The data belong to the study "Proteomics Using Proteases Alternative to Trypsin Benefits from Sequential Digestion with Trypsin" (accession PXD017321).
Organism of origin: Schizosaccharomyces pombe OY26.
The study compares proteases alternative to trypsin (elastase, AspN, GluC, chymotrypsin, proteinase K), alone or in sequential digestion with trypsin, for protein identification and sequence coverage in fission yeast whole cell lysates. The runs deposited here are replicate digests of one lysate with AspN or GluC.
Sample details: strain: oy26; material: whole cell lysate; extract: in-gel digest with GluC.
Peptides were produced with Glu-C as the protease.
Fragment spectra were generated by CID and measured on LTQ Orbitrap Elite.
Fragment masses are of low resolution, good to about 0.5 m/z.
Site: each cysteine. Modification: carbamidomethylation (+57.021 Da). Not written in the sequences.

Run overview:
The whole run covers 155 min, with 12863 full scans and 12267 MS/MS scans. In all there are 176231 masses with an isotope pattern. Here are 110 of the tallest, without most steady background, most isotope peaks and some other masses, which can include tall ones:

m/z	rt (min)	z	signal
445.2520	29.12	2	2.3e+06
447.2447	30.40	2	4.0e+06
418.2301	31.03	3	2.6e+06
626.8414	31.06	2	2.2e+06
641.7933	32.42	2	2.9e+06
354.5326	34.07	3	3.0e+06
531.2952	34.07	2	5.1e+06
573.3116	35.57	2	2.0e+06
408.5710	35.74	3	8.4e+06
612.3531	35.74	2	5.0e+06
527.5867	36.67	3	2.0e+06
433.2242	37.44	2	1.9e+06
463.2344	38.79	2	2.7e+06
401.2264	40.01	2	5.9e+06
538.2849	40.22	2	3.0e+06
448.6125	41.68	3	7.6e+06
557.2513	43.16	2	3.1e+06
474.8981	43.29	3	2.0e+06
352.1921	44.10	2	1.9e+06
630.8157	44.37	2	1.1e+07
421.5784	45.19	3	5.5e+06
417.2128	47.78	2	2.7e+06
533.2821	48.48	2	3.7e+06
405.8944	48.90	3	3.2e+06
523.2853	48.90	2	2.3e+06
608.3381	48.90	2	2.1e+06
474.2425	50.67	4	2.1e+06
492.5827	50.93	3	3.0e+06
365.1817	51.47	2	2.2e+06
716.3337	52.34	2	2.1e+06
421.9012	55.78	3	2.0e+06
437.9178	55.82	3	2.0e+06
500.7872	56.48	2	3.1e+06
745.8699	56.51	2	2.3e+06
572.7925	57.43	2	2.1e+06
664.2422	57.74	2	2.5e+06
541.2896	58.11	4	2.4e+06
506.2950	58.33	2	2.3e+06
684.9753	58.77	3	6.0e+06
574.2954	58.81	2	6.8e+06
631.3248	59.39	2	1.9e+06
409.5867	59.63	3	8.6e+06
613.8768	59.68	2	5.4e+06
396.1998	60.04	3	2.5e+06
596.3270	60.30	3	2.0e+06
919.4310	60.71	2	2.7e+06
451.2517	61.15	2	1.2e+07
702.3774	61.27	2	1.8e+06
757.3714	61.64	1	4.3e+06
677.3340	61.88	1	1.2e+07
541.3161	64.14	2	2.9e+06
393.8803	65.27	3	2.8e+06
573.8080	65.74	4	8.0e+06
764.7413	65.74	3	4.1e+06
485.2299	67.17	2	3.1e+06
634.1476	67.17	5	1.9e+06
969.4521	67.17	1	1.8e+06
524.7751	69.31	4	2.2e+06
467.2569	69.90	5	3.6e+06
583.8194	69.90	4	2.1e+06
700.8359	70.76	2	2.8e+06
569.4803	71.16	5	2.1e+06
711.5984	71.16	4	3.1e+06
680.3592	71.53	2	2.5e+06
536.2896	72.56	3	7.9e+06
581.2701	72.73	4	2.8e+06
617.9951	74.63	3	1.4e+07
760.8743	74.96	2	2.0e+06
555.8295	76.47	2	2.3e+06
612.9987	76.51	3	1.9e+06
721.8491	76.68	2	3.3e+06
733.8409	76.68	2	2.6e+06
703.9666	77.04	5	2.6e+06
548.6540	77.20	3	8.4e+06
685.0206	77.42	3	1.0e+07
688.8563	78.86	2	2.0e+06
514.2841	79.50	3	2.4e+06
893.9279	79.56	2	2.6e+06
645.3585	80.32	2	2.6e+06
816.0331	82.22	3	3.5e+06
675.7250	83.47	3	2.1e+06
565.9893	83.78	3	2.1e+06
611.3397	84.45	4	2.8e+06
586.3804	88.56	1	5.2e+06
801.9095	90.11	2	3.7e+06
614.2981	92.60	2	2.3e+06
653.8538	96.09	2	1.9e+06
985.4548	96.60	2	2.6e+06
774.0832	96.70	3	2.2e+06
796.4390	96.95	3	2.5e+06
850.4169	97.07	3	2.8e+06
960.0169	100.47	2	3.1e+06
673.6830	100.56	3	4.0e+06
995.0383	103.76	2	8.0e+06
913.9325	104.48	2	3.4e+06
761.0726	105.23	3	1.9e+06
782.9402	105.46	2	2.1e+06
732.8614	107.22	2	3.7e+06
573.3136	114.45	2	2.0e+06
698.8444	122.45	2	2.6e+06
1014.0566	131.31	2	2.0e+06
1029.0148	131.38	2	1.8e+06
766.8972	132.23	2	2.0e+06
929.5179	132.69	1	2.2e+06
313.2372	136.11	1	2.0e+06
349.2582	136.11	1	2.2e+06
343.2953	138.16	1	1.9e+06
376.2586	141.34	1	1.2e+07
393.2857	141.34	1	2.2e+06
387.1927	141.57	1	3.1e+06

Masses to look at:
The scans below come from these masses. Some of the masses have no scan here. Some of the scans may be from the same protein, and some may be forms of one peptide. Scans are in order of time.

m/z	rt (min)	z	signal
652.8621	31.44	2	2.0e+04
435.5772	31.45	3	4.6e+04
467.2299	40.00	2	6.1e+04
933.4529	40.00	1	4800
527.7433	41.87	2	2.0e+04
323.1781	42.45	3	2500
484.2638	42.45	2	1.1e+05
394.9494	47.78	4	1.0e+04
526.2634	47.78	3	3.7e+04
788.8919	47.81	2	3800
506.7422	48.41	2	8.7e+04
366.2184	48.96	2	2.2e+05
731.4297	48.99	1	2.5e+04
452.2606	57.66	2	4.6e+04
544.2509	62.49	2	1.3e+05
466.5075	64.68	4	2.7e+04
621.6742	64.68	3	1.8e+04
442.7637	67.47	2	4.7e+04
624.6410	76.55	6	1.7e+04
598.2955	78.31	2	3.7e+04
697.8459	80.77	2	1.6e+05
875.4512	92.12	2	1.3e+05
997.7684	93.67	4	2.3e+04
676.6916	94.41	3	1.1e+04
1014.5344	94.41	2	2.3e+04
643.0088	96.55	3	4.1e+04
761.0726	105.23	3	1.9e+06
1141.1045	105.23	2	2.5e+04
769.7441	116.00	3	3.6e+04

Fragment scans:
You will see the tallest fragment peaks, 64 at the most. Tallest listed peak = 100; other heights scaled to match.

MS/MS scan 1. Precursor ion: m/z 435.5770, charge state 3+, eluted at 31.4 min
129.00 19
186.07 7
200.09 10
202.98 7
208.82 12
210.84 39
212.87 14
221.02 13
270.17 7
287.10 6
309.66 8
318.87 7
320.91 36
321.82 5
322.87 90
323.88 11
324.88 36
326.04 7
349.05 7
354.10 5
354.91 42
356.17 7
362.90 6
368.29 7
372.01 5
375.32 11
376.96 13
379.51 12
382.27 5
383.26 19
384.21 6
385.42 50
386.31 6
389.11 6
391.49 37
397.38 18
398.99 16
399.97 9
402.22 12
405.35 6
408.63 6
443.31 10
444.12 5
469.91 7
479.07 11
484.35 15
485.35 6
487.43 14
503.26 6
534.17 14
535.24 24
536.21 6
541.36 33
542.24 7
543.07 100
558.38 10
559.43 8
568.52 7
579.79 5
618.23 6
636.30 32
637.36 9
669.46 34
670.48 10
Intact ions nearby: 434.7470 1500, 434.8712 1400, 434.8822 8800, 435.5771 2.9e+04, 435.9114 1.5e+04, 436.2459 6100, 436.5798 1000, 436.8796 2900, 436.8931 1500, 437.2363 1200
Candidate: RLITGKTDAKSD, 99%
Assignments:
y2	221.02
y4++	210.84
y5	535.24
y6	636.30
b2	270.17
b3	383.26
b4	484.35
b5	541.36
b6	669.46
b8++	443.31
b9++	479.07
b10++	543.07
b11+++	391.49
b7-H2O++	376.96
y4-H2O or y8-H2O++	402.22
b3 M+1	384.21
b4 M+1	485.35
y5 M+1	536.21
b5 M+1	542.24
y6 M+1	637.36
b6 M+1	670.48

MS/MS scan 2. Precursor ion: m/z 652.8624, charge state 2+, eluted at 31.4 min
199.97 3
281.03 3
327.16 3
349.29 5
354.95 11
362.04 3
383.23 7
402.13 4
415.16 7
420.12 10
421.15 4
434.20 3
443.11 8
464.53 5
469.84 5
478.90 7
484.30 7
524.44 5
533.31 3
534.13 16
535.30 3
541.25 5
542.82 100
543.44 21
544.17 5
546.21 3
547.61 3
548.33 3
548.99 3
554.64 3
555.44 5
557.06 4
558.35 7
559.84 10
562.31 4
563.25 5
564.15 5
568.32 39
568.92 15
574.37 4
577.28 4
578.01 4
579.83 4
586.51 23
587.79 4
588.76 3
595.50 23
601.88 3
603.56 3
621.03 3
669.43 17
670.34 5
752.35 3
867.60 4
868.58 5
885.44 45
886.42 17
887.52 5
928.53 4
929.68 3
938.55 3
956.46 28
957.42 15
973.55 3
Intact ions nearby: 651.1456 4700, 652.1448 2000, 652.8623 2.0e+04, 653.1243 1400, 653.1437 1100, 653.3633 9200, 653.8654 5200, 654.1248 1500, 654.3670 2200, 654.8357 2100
The same neutral mass as scan 1, at another charge and at about the same time. The peaks in common include scan 1's b3, b4, b5, b6 and b10++.
Candidate: RLITGKTDAKSD, 99%
Assignments:
y4	420.12
b3	383.23
b4	484.30
b5	541.25
b6	669.43
b8	885.44
b9	956.46
b10++	542.82
b11++	586.51
b7-H2O	752.35
b9-H2O	938.55
a9	928.53
y4 M+1	421.15
b6 M+1	670.34
b8 M+1	886.42
b9 M+1	957.42

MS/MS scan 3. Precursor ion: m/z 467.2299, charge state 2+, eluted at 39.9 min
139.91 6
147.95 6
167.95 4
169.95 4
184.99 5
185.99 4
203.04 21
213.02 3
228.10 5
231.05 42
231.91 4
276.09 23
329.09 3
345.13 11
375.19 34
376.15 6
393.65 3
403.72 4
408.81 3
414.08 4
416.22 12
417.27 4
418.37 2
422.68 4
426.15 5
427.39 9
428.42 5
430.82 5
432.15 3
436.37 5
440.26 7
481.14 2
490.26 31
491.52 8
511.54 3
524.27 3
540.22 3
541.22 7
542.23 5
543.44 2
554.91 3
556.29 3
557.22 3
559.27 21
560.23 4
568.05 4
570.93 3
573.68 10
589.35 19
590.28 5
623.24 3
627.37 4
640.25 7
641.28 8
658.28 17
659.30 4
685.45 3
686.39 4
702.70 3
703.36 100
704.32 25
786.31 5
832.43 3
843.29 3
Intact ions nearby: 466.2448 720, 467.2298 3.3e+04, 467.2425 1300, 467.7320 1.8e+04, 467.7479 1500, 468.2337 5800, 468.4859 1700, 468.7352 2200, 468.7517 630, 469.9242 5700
Candidate: TENVDVKE, 99%
Assignments:
y1	147.95
y2	276.09
y3	375.19
y4	490.26
y5	589.35
y6	703.36
y7	832.43
b2	231.05
b3	345.13
b5	559.27
b6	658.28
b7	786.31
b2-H2O	213.02
b4-H2O	426.15
b5-H2O	541.22
b6-H2O	640.25
b6-NH3	641.28
a2	203.04
a4	416.22
y3 M+1	376.15
b5 M+1	560.23
y5 M+1	590.28
b6 M+1	659.30
y6 M+1	704.32

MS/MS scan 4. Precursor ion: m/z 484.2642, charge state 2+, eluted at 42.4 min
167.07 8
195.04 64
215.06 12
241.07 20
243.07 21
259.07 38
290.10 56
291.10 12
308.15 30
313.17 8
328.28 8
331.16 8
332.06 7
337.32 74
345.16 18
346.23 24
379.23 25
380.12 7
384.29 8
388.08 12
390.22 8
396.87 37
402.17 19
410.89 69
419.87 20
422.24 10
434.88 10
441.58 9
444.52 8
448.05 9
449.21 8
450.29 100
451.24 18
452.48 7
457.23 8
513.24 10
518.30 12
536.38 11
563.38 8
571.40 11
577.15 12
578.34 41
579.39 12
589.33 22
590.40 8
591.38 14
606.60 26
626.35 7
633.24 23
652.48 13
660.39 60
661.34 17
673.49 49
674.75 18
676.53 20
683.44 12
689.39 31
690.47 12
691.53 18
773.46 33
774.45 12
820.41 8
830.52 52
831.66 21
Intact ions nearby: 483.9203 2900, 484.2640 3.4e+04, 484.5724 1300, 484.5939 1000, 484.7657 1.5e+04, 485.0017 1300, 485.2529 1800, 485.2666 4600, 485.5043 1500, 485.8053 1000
Candidate: HGIAAKLEE, 99%
Assignments:
y3	390.22
y4	518.30
y5	589.33
y6	660.39
y6++	331.16
y7	773.46
y8	830.52
b2	195.04
b3	308.15
b4	379.23
b5	450.29
b6	578.34
b7	691.53
b8	820.41
b8++	410.89
a2	167.07
a5	422.24
b3-H2O or b6++	290.10
b4 M+1	380.12
b5 M+1	451.24
b6 M+1	579.39
y5 M+1	590.40
y6 M+1	661.34
y7 M+1	774.45
y8 M+1	831.66

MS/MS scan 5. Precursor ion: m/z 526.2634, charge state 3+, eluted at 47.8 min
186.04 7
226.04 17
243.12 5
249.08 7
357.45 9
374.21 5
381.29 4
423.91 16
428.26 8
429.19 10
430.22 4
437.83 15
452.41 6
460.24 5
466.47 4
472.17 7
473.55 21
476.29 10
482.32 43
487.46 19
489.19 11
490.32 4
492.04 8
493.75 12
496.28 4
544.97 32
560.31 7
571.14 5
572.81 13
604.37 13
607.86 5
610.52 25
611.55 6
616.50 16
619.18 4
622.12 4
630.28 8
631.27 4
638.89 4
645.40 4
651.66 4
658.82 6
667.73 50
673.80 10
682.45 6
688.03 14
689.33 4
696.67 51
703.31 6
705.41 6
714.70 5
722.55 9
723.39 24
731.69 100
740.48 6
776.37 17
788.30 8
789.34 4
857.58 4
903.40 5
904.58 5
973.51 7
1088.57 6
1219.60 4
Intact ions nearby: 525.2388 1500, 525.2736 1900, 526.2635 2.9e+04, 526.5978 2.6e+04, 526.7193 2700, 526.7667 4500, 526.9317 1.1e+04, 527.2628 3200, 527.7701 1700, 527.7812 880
Candidate: GKCIRCVVDMNKP, 99%
Assignments:
y4	489.19
y5	604.37
y6	703.31
y10++	616.50
y11++	696.67
b2	186.04
b7++	437.83
b8	973.51
b8++	487.46
b9	1088.57
b9++	544.97
b10	1219.60
b10++	610.52
b11++	667.73
b12++	731.69
y2-H2O	226.04
b12-H2O++	722.55
b7-NH3++ or b7-H2O++	429.19
y4 M+1	490.32

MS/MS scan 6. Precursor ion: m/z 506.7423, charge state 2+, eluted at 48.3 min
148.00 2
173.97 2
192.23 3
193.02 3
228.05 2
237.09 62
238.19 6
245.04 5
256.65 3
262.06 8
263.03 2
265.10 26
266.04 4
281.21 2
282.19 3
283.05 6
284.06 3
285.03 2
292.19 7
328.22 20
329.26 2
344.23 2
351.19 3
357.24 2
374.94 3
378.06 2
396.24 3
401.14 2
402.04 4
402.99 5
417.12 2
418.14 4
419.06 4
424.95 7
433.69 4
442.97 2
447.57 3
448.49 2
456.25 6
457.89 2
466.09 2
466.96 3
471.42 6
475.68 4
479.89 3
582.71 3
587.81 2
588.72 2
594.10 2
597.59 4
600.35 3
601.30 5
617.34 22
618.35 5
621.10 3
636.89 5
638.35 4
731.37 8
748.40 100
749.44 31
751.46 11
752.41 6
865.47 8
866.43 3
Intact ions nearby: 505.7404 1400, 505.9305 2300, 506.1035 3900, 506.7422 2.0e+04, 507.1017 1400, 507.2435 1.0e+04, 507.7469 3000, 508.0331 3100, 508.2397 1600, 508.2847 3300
Candidate: TYMNKINE, 99%
Assignments:
y1	148.00
y2	262.06
y5	617.34
y6	748.40
b2	265.10
b3	396.24
b5	638.35
b6	751.46
b7	865.47
y3-H2O	357.24
y5-NH3	600.35
y6-NH3	731.37
a2	237.09
y5 M+1	618.35
y6 M+1	749.44
b6 M+1	752.41
b7 M+1	866.43

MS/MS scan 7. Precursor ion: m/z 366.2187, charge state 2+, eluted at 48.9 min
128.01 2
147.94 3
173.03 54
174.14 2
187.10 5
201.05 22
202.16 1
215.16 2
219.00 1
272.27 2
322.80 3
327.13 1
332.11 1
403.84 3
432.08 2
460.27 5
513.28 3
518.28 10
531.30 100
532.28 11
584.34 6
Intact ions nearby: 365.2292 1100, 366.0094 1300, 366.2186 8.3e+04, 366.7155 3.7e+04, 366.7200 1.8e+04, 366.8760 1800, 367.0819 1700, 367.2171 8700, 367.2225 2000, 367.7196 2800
Candidate: SLAKLAE, 99%
Assignments:
y1	147.94
y2	219.00
y3	332.11
y4	460.27
y5	531.30
y6++	322.80
b2	201.05
b6	584.34
a2	173.03
y5 M+1	532.28

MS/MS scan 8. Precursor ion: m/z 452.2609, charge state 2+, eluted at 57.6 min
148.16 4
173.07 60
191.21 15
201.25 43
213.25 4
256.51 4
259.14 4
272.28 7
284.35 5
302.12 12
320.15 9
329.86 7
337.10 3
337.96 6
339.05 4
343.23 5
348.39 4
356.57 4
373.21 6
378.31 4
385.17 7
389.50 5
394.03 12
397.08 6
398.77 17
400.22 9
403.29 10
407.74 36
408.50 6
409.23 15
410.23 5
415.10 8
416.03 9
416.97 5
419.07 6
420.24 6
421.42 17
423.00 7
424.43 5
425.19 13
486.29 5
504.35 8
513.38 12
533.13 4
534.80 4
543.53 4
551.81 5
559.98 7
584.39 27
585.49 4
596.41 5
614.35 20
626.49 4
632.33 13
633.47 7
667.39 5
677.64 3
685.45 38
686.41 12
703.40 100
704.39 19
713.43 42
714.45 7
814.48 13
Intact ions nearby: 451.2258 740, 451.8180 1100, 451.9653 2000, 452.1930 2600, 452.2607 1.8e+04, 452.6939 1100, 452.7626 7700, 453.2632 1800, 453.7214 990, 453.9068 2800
Relative to scan 7, the neutral mass is about 172.08 Da heavier. The peaks in common include that scan's b2 and b6. Shifted by that mass, divided by the ion's charge: that scan's y1 to 320.15 (y3 here), y3 to 504.35 (y5 here), y4 to 632.33 (y6 here), y5 to 703.40 (y7 here), y6++ to 409.23 (y8++ here).
Candidate: SLAKLAETA, 99%
Assignments:
y2	191.21
y3	320.15
y5	504.35
y6	632.33
y7	703.40
y8++	409.23
b2	201.25
b3	272.28
b4	400.22
b5	513.38
b6	584.39
b7	713.43
b8	814.48
b8++	407.74
y3-H2O	302.12
y4-H2O	373.21
y5-H2O	486.29
y6-H2O	614.35
a2	173.07
a7 or y7-H2O	685.45
b6 M+1	585.49
y6 M+1	633.47
y7 M+1	704.39
b7 M+1	714.45

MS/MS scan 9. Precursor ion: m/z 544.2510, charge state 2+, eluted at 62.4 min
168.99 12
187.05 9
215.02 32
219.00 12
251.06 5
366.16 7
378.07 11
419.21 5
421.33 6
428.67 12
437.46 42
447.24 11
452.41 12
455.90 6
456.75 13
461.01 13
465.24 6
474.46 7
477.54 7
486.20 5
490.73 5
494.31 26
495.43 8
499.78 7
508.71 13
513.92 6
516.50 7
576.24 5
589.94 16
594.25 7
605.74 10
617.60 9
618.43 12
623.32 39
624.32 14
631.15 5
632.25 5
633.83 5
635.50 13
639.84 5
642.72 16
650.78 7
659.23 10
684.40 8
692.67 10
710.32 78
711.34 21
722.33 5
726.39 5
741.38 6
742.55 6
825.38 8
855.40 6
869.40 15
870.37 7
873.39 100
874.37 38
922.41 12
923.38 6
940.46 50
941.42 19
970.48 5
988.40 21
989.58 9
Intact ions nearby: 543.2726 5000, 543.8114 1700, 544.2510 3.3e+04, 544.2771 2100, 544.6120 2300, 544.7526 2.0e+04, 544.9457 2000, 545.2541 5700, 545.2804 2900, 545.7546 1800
Candidate: VDYSEKFAE, 99%
Assignments:
y2	219.00
y3	366.16
y4	494.31
y5	623.32
y6	710.32
y7	873.39
y7++	437.46
y8	988.40
b2	215.02
b3	378.07
b4	465.24
b5	594.25
b6	722.33
b7	869.40
b8	940.46
y7-H2O	855.40
y8-H2O	970.48
b4-H2O	447.24
b5-H2O	576.24
b8-H2O	922.41
a2	187.05
y4 M+1	495.43
y5 M+1	624.32
y6 M+1	711.34
b7 M+1	870.37
y7 M+1	874.37
b8 M+1	941.42
y8 M+1	989.58

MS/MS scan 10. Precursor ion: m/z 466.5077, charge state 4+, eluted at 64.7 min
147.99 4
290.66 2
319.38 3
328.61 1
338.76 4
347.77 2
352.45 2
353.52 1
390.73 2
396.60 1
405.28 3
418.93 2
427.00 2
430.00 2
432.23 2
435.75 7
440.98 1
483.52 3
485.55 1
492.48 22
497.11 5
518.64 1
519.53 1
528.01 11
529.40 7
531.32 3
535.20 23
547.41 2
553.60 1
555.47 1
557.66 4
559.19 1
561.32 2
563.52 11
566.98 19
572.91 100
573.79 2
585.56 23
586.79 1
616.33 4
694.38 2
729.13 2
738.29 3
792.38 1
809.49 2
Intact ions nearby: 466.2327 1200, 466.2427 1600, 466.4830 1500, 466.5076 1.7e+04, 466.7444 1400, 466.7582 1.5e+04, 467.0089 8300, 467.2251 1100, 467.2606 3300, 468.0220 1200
Candidate: LKGSIRQSLADYRNLE, 99%
Assignments:
y1	147.99
y4	531.32
y5++	347.77
y6++	405.28
b8++	435.75
b9++	492.48
b10++	528.01
b11++	585.56
b14+++	535.20
b15+++	572.91
b8-H2O++	427.00
b9-H2O++	483.52
b15-H2O+++ or b15-NH3+++	566.98

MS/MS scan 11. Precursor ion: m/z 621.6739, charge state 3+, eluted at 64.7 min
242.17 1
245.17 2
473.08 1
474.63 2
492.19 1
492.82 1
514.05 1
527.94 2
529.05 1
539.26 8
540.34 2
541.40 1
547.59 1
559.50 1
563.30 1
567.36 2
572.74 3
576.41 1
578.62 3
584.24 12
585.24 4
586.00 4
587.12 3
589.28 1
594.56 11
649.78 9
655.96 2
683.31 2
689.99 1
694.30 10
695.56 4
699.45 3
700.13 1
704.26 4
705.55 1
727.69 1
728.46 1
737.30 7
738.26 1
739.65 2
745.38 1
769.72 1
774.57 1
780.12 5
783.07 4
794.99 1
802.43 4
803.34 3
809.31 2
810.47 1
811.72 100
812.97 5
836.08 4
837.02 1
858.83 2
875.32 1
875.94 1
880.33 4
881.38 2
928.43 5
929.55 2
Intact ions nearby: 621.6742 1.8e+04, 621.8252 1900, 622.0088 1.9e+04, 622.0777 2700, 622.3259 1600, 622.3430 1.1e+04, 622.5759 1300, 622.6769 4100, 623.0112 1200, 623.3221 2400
Candidate: LKGSIRQSLADYRNLE, 99%
Assignments:
y5	694.30
y6	809.31
y7	880.33
y12++	739.65
y13++	783.07
y14++	811.72
y15+++	584.24
y6 M+1	810.47
y7 M+1	881.38

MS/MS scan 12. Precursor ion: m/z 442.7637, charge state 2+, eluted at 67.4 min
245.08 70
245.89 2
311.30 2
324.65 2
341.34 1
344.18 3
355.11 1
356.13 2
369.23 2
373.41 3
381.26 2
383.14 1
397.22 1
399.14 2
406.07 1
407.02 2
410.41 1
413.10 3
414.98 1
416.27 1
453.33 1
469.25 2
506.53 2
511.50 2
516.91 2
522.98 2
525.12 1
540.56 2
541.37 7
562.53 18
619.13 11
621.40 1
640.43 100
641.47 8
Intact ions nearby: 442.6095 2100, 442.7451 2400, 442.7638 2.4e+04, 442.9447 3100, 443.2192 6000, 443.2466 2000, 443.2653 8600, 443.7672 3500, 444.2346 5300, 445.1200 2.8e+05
Candidate: RALSIVPE, 85%
Assignments:
y2	245.08
y3	344.18
b5	541.37
b6	640.43
b6 M+1	641.47

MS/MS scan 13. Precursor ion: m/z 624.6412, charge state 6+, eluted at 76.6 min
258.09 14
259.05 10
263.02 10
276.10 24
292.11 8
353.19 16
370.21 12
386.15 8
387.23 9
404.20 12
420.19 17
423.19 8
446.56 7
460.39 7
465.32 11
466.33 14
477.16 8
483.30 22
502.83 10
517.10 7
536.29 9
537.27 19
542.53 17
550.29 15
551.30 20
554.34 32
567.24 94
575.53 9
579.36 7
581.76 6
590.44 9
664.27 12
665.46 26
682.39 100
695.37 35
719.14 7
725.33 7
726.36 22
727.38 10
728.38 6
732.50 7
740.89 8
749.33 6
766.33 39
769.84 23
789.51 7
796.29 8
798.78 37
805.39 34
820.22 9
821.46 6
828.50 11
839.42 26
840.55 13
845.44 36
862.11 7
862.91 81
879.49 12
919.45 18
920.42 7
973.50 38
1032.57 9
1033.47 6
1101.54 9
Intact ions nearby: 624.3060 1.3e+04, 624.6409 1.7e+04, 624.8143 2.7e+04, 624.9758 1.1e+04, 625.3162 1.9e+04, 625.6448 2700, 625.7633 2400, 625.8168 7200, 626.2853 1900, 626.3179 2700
Candidate: no confident match

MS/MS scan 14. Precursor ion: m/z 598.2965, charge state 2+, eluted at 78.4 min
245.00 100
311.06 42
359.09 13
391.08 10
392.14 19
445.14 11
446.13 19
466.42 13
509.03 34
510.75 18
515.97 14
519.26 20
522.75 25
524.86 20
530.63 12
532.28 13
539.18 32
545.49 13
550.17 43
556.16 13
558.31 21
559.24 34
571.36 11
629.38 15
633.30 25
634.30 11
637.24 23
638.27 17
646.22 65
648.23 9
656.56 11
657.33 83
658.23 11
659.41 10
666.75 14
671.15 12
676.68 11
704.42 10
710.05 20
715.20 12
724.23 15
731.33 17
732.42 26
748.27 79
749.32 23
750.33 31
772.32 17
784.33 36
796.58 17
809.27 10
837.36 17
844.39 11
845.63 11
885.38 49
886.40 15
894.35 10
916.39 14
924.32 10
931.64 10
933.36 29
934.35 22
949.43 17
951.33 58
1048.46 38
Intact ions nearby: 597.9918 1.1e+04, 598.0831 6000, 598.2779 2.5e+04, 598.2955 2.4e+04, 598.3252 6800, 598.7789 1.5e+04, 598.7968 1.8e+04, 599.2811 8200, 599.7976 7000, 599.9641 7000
Candidate: SNKDLVDLYE, 99%
Assignments:
y2	311.06
y4	539.18
y5	638.27
b4	445.14
b5	558.31
b6	657.33
b7	772.32
b8	885.38
b9	1048.46
b6 M+1	658.23
b8 M+1	886.40

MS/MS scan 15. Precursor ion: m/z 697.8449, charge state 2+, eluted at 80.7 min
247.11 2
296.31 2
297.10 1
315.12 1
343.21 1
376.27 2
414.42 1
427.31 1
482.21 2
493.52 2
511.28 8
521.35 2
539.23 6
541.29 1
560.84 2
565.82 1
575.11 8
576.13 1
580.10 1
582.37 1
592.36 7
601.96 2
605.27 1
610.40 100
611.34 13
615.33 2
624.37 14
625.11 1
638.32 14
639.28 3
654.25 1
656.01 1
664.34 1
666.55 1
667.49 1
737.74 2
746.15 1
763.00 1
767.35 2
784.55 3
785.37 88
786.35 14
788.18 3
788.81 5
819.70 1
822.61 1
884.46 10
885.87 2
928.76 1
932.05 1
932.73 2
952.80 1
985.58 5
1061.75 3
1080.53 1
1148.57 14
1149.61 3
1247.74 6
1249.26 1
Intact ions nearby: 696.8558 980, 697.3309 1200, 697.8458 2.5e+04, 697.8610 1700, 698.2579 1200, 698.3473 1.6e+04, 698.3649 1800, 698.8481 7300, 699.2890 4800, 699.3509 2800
Candidate: KDAPVVPDYYVE, 99%
Assignments:
y6	785.37
y7	884.46
b5	511.28
b6	610.40
b9	985.58
b10	1148.57
b10++	575.11
b11	1247.74
b11++	624.37
y6-H2O	767.35
b6-H2O	592.36
b6 M+1	611.34
y6 M+1	786.35
b10 M+1	1149.61

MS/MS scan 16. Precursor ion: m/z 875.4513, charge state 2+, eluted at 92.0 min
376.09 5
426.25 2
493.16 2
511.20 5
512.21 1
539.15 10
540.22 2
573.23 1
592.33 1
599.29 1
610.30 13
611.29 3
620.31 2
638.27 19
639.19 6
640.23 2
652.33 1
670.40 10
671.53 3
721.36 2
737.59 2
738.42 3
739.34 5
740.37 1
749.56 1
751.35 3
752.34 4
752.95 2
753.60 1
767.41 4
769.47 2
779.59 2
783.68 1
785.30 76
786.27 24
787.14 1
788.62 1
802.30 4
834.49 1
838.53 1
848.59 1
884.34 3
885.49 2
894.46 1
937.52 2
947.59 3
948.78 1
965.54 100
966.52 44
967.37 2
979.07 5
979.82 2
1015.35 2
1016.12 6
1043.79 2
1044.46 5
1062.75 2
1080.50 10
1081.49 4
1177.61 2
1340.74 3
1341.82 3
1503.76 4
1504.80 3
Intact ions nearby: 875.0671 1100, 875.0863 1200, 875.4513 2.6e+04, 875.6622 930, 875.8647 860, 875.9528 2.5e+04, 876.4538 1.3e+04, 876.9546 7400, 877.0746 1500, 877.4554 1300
Compared with scan 15, the neutral mass is about 355.21 Da heavier. Recurring here: scan 15's y6 and y7. Shifted by that mass, divided by the ion's charge: scan 15's b6 to 965.54 (b9 here), b9 to 1340.74 (b12 here), b10 to 1503.76 (b13 here), b10++ to 752.34 (b13++ here).
Candidate: ILEKDAPVVPDYYVE, 99%
Assignments:
y4	573.23
y6	785.30
y7	884.34
y9	1080.50
b6	670.40
b7	767.41
b9	965.54
b10	1062.75
b11	1177.61
b12	1340.74
b13	1503.76
b13++	752.34
b9-H2O	947.59
b10-H2O	1044.46
a7	739.34
a9	937.52
b6 M+1	671.53
y6 M+1	786.27
y7 M+1	885.49
b9-H2O M+1	948.78
b9 M+1	966.52
y9 M+1	1081.49
b12 M+1	1341.82
b13 M+1	1504.80

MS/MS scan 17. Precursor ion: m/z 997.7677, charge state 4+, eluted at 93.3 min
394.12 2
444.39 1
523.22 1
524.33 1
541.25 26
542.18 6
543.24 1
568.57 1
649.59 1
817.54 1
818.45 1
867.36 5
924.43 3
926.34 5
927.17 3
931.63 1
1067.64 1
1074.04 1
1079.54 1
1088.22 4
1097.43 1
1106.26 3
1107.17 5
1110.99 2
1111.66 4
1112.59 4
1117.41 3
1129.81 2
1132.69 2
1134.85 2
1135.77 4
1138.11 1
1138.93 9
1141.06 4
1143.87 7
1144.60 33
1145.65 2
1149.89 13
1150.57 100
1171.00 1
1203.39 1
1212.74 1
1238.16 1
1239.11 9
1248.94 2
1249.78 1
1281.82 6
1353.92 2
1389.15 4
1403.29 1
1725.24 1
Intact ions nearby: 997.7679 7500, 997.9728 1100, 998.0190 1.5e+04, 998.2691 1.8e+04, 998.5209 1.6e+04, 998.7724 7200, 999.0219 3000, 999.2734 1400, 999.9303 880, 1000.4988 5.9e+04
Candidate: RLITGKTDAKSDFSLVNVSVTGSVANDPSVSSTIPPAQE, 90%
Assignments:
b21++	1117.41
b24++	1239.11
b27++	1389.15
b27+++	926.34
y5 or b5	541.25
y34+++ or b34+++	1149.89

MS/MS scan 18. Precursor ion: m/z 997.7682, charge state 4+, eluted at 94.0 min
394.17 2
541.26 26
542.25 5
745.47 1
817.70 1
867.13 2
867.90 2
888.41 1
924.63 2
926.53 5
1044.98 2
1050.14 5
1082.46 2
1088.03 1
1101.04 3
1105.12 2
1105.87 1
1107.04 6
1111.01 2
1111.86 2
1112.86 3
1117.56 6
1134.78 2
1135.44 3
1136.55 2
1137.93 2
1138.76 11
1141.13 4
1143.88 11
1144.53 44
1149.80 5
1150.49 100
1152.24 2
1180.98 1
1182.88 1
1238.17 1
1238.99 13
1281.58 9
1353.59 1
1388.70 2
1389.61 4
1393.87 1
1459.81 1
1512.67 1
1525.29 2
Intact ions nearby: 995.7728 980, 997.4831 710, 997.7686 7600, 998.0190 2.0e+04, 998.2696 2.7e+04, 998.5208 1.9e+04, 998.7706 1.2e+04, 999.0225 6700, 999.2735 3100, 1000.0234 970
Candidate: RLITGKTDAKSDFSLVNVSVTGSVANDPSVSSTIPPAQE, 60%
Assignments:
b16++	867.13
b21++	1117.56
b24++	1238.99
y5 or b5	541.26

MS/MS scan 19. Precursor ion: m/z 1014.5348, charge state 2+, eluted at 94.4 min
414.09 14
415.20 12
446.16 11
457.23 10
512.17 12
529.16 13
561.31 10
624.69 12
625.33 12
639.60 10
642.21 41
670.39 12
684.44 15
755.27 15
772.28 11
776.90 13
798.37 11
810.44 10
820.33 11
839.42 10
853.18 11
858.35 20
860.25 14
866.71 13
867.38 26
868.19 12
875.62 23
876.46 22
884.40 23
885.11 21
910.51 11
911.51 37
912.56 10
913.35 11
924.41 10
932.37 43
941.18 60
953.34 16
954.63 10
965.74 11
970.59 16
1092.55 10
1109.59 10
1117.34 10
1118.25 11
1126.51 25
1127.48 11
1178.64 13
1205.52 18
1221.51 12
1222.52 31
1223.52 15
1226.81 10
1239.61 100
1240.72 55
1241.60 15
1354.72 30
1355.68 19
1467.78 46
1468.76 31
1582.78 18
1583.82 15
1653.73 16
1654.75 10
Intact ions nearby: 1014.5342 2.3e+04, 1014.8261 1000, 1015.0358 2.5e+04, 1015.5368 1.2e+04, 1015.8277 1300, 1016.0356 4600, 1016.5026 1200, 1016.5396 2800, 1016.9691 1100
Candidate: LQKSLNNLNTIDIDANLE, 99%
Assignments:
y4	446.16
y5	561.31
y10	1117.34
b4	457.23
b6	684.44
b7	798.37
b8	911.51
b10	1126.51
b11	1239.61
b12	1354.72
b13	1467.78
b14	1582.78
b15	1653.73
b17++	941.18
y7-NH3	772.28
b10-NH3	1109.59
y8-H2O or b16++	884.40
b8 M+1	912.56
b10 M+1	1127.48
b11 M+1	1240.72
b12 M+1	1355.68
b13 M+1	1468.76
b14 M+1	1583.82
b15 M+1	1654.75

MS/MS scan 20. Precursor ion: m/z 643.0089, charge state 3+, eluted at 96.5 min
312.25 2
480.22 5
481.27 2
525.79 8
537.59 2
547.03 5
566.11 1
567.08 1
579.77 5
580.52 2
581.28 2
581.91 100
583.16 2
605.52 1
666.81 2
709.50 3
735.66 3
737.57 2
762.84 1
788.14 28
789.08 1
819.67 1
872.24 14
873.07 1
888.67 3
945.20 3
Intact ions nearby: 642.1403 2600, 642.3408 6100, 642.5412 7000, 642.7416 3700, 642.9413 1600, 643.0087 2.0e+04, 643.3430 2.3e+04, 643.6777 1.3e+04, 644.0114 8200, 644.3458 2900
Candidate: LAPAPVDPSVHKWFYIS, 55%
Assignments:
y13++	788.14
y13+++	525.79
y15++	872.24
y15+++	581.91

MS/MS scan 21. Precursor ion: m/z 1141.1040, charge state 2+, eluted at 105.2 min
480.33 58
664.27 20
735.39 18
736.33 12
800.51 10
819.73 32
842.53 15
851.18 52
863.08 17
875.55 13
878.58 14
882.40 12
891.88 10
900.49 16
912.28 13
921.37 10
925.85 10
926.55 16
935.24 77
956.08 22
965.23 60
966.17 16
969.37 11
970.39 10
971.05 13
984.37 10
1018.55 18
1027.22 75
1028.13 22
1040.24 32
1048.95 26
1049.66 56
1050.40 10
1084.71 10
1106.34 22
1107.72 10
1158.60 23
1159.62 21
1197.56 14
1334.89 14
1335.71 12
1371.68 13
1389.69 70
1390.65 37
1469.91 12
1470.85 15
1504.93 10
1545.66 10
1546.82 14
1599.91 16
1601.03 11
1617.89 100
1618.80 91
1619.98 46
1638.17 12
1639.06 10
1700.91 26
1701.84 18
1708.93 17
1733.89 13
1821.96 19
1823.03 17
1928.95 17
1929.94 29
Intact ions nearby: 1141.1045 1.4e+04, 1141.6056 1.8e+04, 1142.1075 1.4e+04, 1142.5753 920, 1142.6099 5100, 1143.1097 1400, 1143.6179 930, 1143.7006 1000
Candidate: LAPAPVDPSVHKWFYISGSPL, 90%
Assignments:
y10	1197.56
y11	1334.89
y14	1617.89
y17	1928.95
y17++	965.23
y19++	1048.95
b7	664.27
b14	1545.66
b15	1708.93
b16	1821.96
b19++	1027.22
y14-H2O	1599.91
y19-H2O++	1040.24
b11 or y20++	1084.71
y11 M+1	1335.71
y14-H2O M+1	1601.03
y14 M+1	1618.80
b16 M+1	1823.03

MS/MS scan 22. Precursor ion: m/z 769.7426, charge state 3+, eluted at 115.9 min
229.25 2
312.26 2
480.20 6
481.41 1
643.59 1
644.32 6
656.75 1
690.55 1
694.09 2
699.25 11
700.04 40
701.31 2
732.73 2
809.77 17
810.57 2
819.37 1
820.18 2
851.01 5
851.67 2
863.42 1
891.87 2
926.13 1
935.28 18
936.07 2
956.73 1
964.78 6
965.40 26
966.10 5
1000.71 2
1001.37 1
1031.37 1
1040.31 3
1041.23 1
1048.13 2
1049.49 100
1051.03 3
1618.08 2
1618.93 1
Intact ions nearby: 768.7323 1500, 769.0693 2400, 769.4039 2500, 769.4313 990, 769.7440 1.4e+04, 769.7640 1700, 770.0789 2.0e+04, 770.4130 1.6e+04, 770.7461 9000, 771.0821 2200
Candidate: (+26.02)-LAPAPVDPSVHKWFYISGSPL, 40%
Assignments:
y2	229.25
y14++	809.77
y17++	965.40
y19++	1049.49
y19+++	700.04

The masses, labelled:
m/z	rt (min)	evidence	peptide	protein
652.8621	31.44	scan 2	RLITGKTDAKSD	ppa1
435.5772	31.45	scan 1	RLITGKTDAKSD	ppa1
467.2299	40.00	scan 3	TENVDVKE	mge1
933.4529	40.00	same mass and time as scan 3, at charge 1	TENVDVKE	mge1
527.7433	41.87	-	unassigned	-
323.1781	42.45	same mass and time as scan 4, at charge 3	HGIAAKLEE	pho2
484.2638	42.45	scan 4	HGIAAKLEE	pho2
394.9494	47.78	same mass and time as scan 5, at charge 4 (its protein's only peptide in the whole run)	GKCIRCVVDMNKP	SPBC1539.07c (rests on one peptide)
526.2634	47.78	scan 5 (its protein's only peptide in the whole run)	GKCIRCVVDMNKP	SPBC1539.07c (rests on one peptide)
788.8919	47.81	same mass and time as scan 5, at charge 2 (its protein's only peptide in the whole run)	GKCIRCVVDMNKP	SPBC1539.07c (rests on one peptide)
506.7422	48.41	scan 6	TYMNKINE	pho2
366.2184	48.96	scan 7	SLAKLAE	pho2
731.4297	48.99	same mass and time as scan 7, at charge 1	SLAKLAE	pho2
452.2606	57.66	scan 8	SLAKLAETA	pho2
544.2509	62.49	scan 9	VDYSEKFAE	rpn501
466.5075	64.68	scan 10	LKGSIRQSLADYRNLE	mge1
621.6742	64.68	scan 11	LKGSIRQSLADYRNLE	mge1
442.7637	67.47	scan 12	RALSIVPE	mge1
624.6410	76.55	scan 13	unassigned	-
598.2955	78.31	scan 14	SNKDLVDLYE	mge1
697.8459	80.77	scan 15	KDAPVVPDYYVE	pho2
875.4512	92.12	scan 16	ILEKDAPVVPDYYVE	pho2
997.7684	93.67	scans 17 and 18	RLITGKTDAKSDFSLVNVSVTGSVANDPSVSSTIPPAQE	ppa1
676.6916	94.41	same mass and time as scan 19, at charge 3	LQKSLNNLNTIDIDANLE	rpn501
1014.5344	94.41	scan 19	LQKSLNNLNTIDIDANLE	rpn501
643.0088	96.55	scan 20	LAPAPVDPSVHKWFYIS (uncertain)	ppa1, if the peptide is right
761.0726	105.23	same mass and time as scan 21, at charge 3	LAPAPVDPSVHKWFYISGSPL	ppa1
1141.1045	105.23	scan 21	LAPAPVDPSVHKWFYISGSPL	ppa1
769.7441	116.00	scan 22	(+26.02)-LAPAPVDPSVHKWFYISGSPL (only a guess)	ppa1, if the peptide is right

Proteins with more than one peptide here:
- Scans 1, 2, 17 and 21: 3 peptides of Inorganic pyrophosphatase (ppa1, P19117). These scans cover residues 230-289 of its 289 residues. Scans 18, 20 and 22 may belong here too.
- Scans 3, 10, 11, 12 and 14: 4 peptides of GrpE protein homolog, mitochondrial (mge1, O43047). These scans cover residues 48-55, 77-92, 123-130 and 138-147 of its 223 residues.
- Scans 4, 6, 7, 8, 15 and 16: 6 peptides of 4-nitrophenylphosphatase (pho2, Q00472). These scans cover residues 66-82 and 275-298 of its 298 residues.
- Scans 9 and 19: 2 peptides of 26S proteasome regulatory subunit rpn501 (rpn501, P0CU17). These scans cover residues 7-33 of its 443 residues.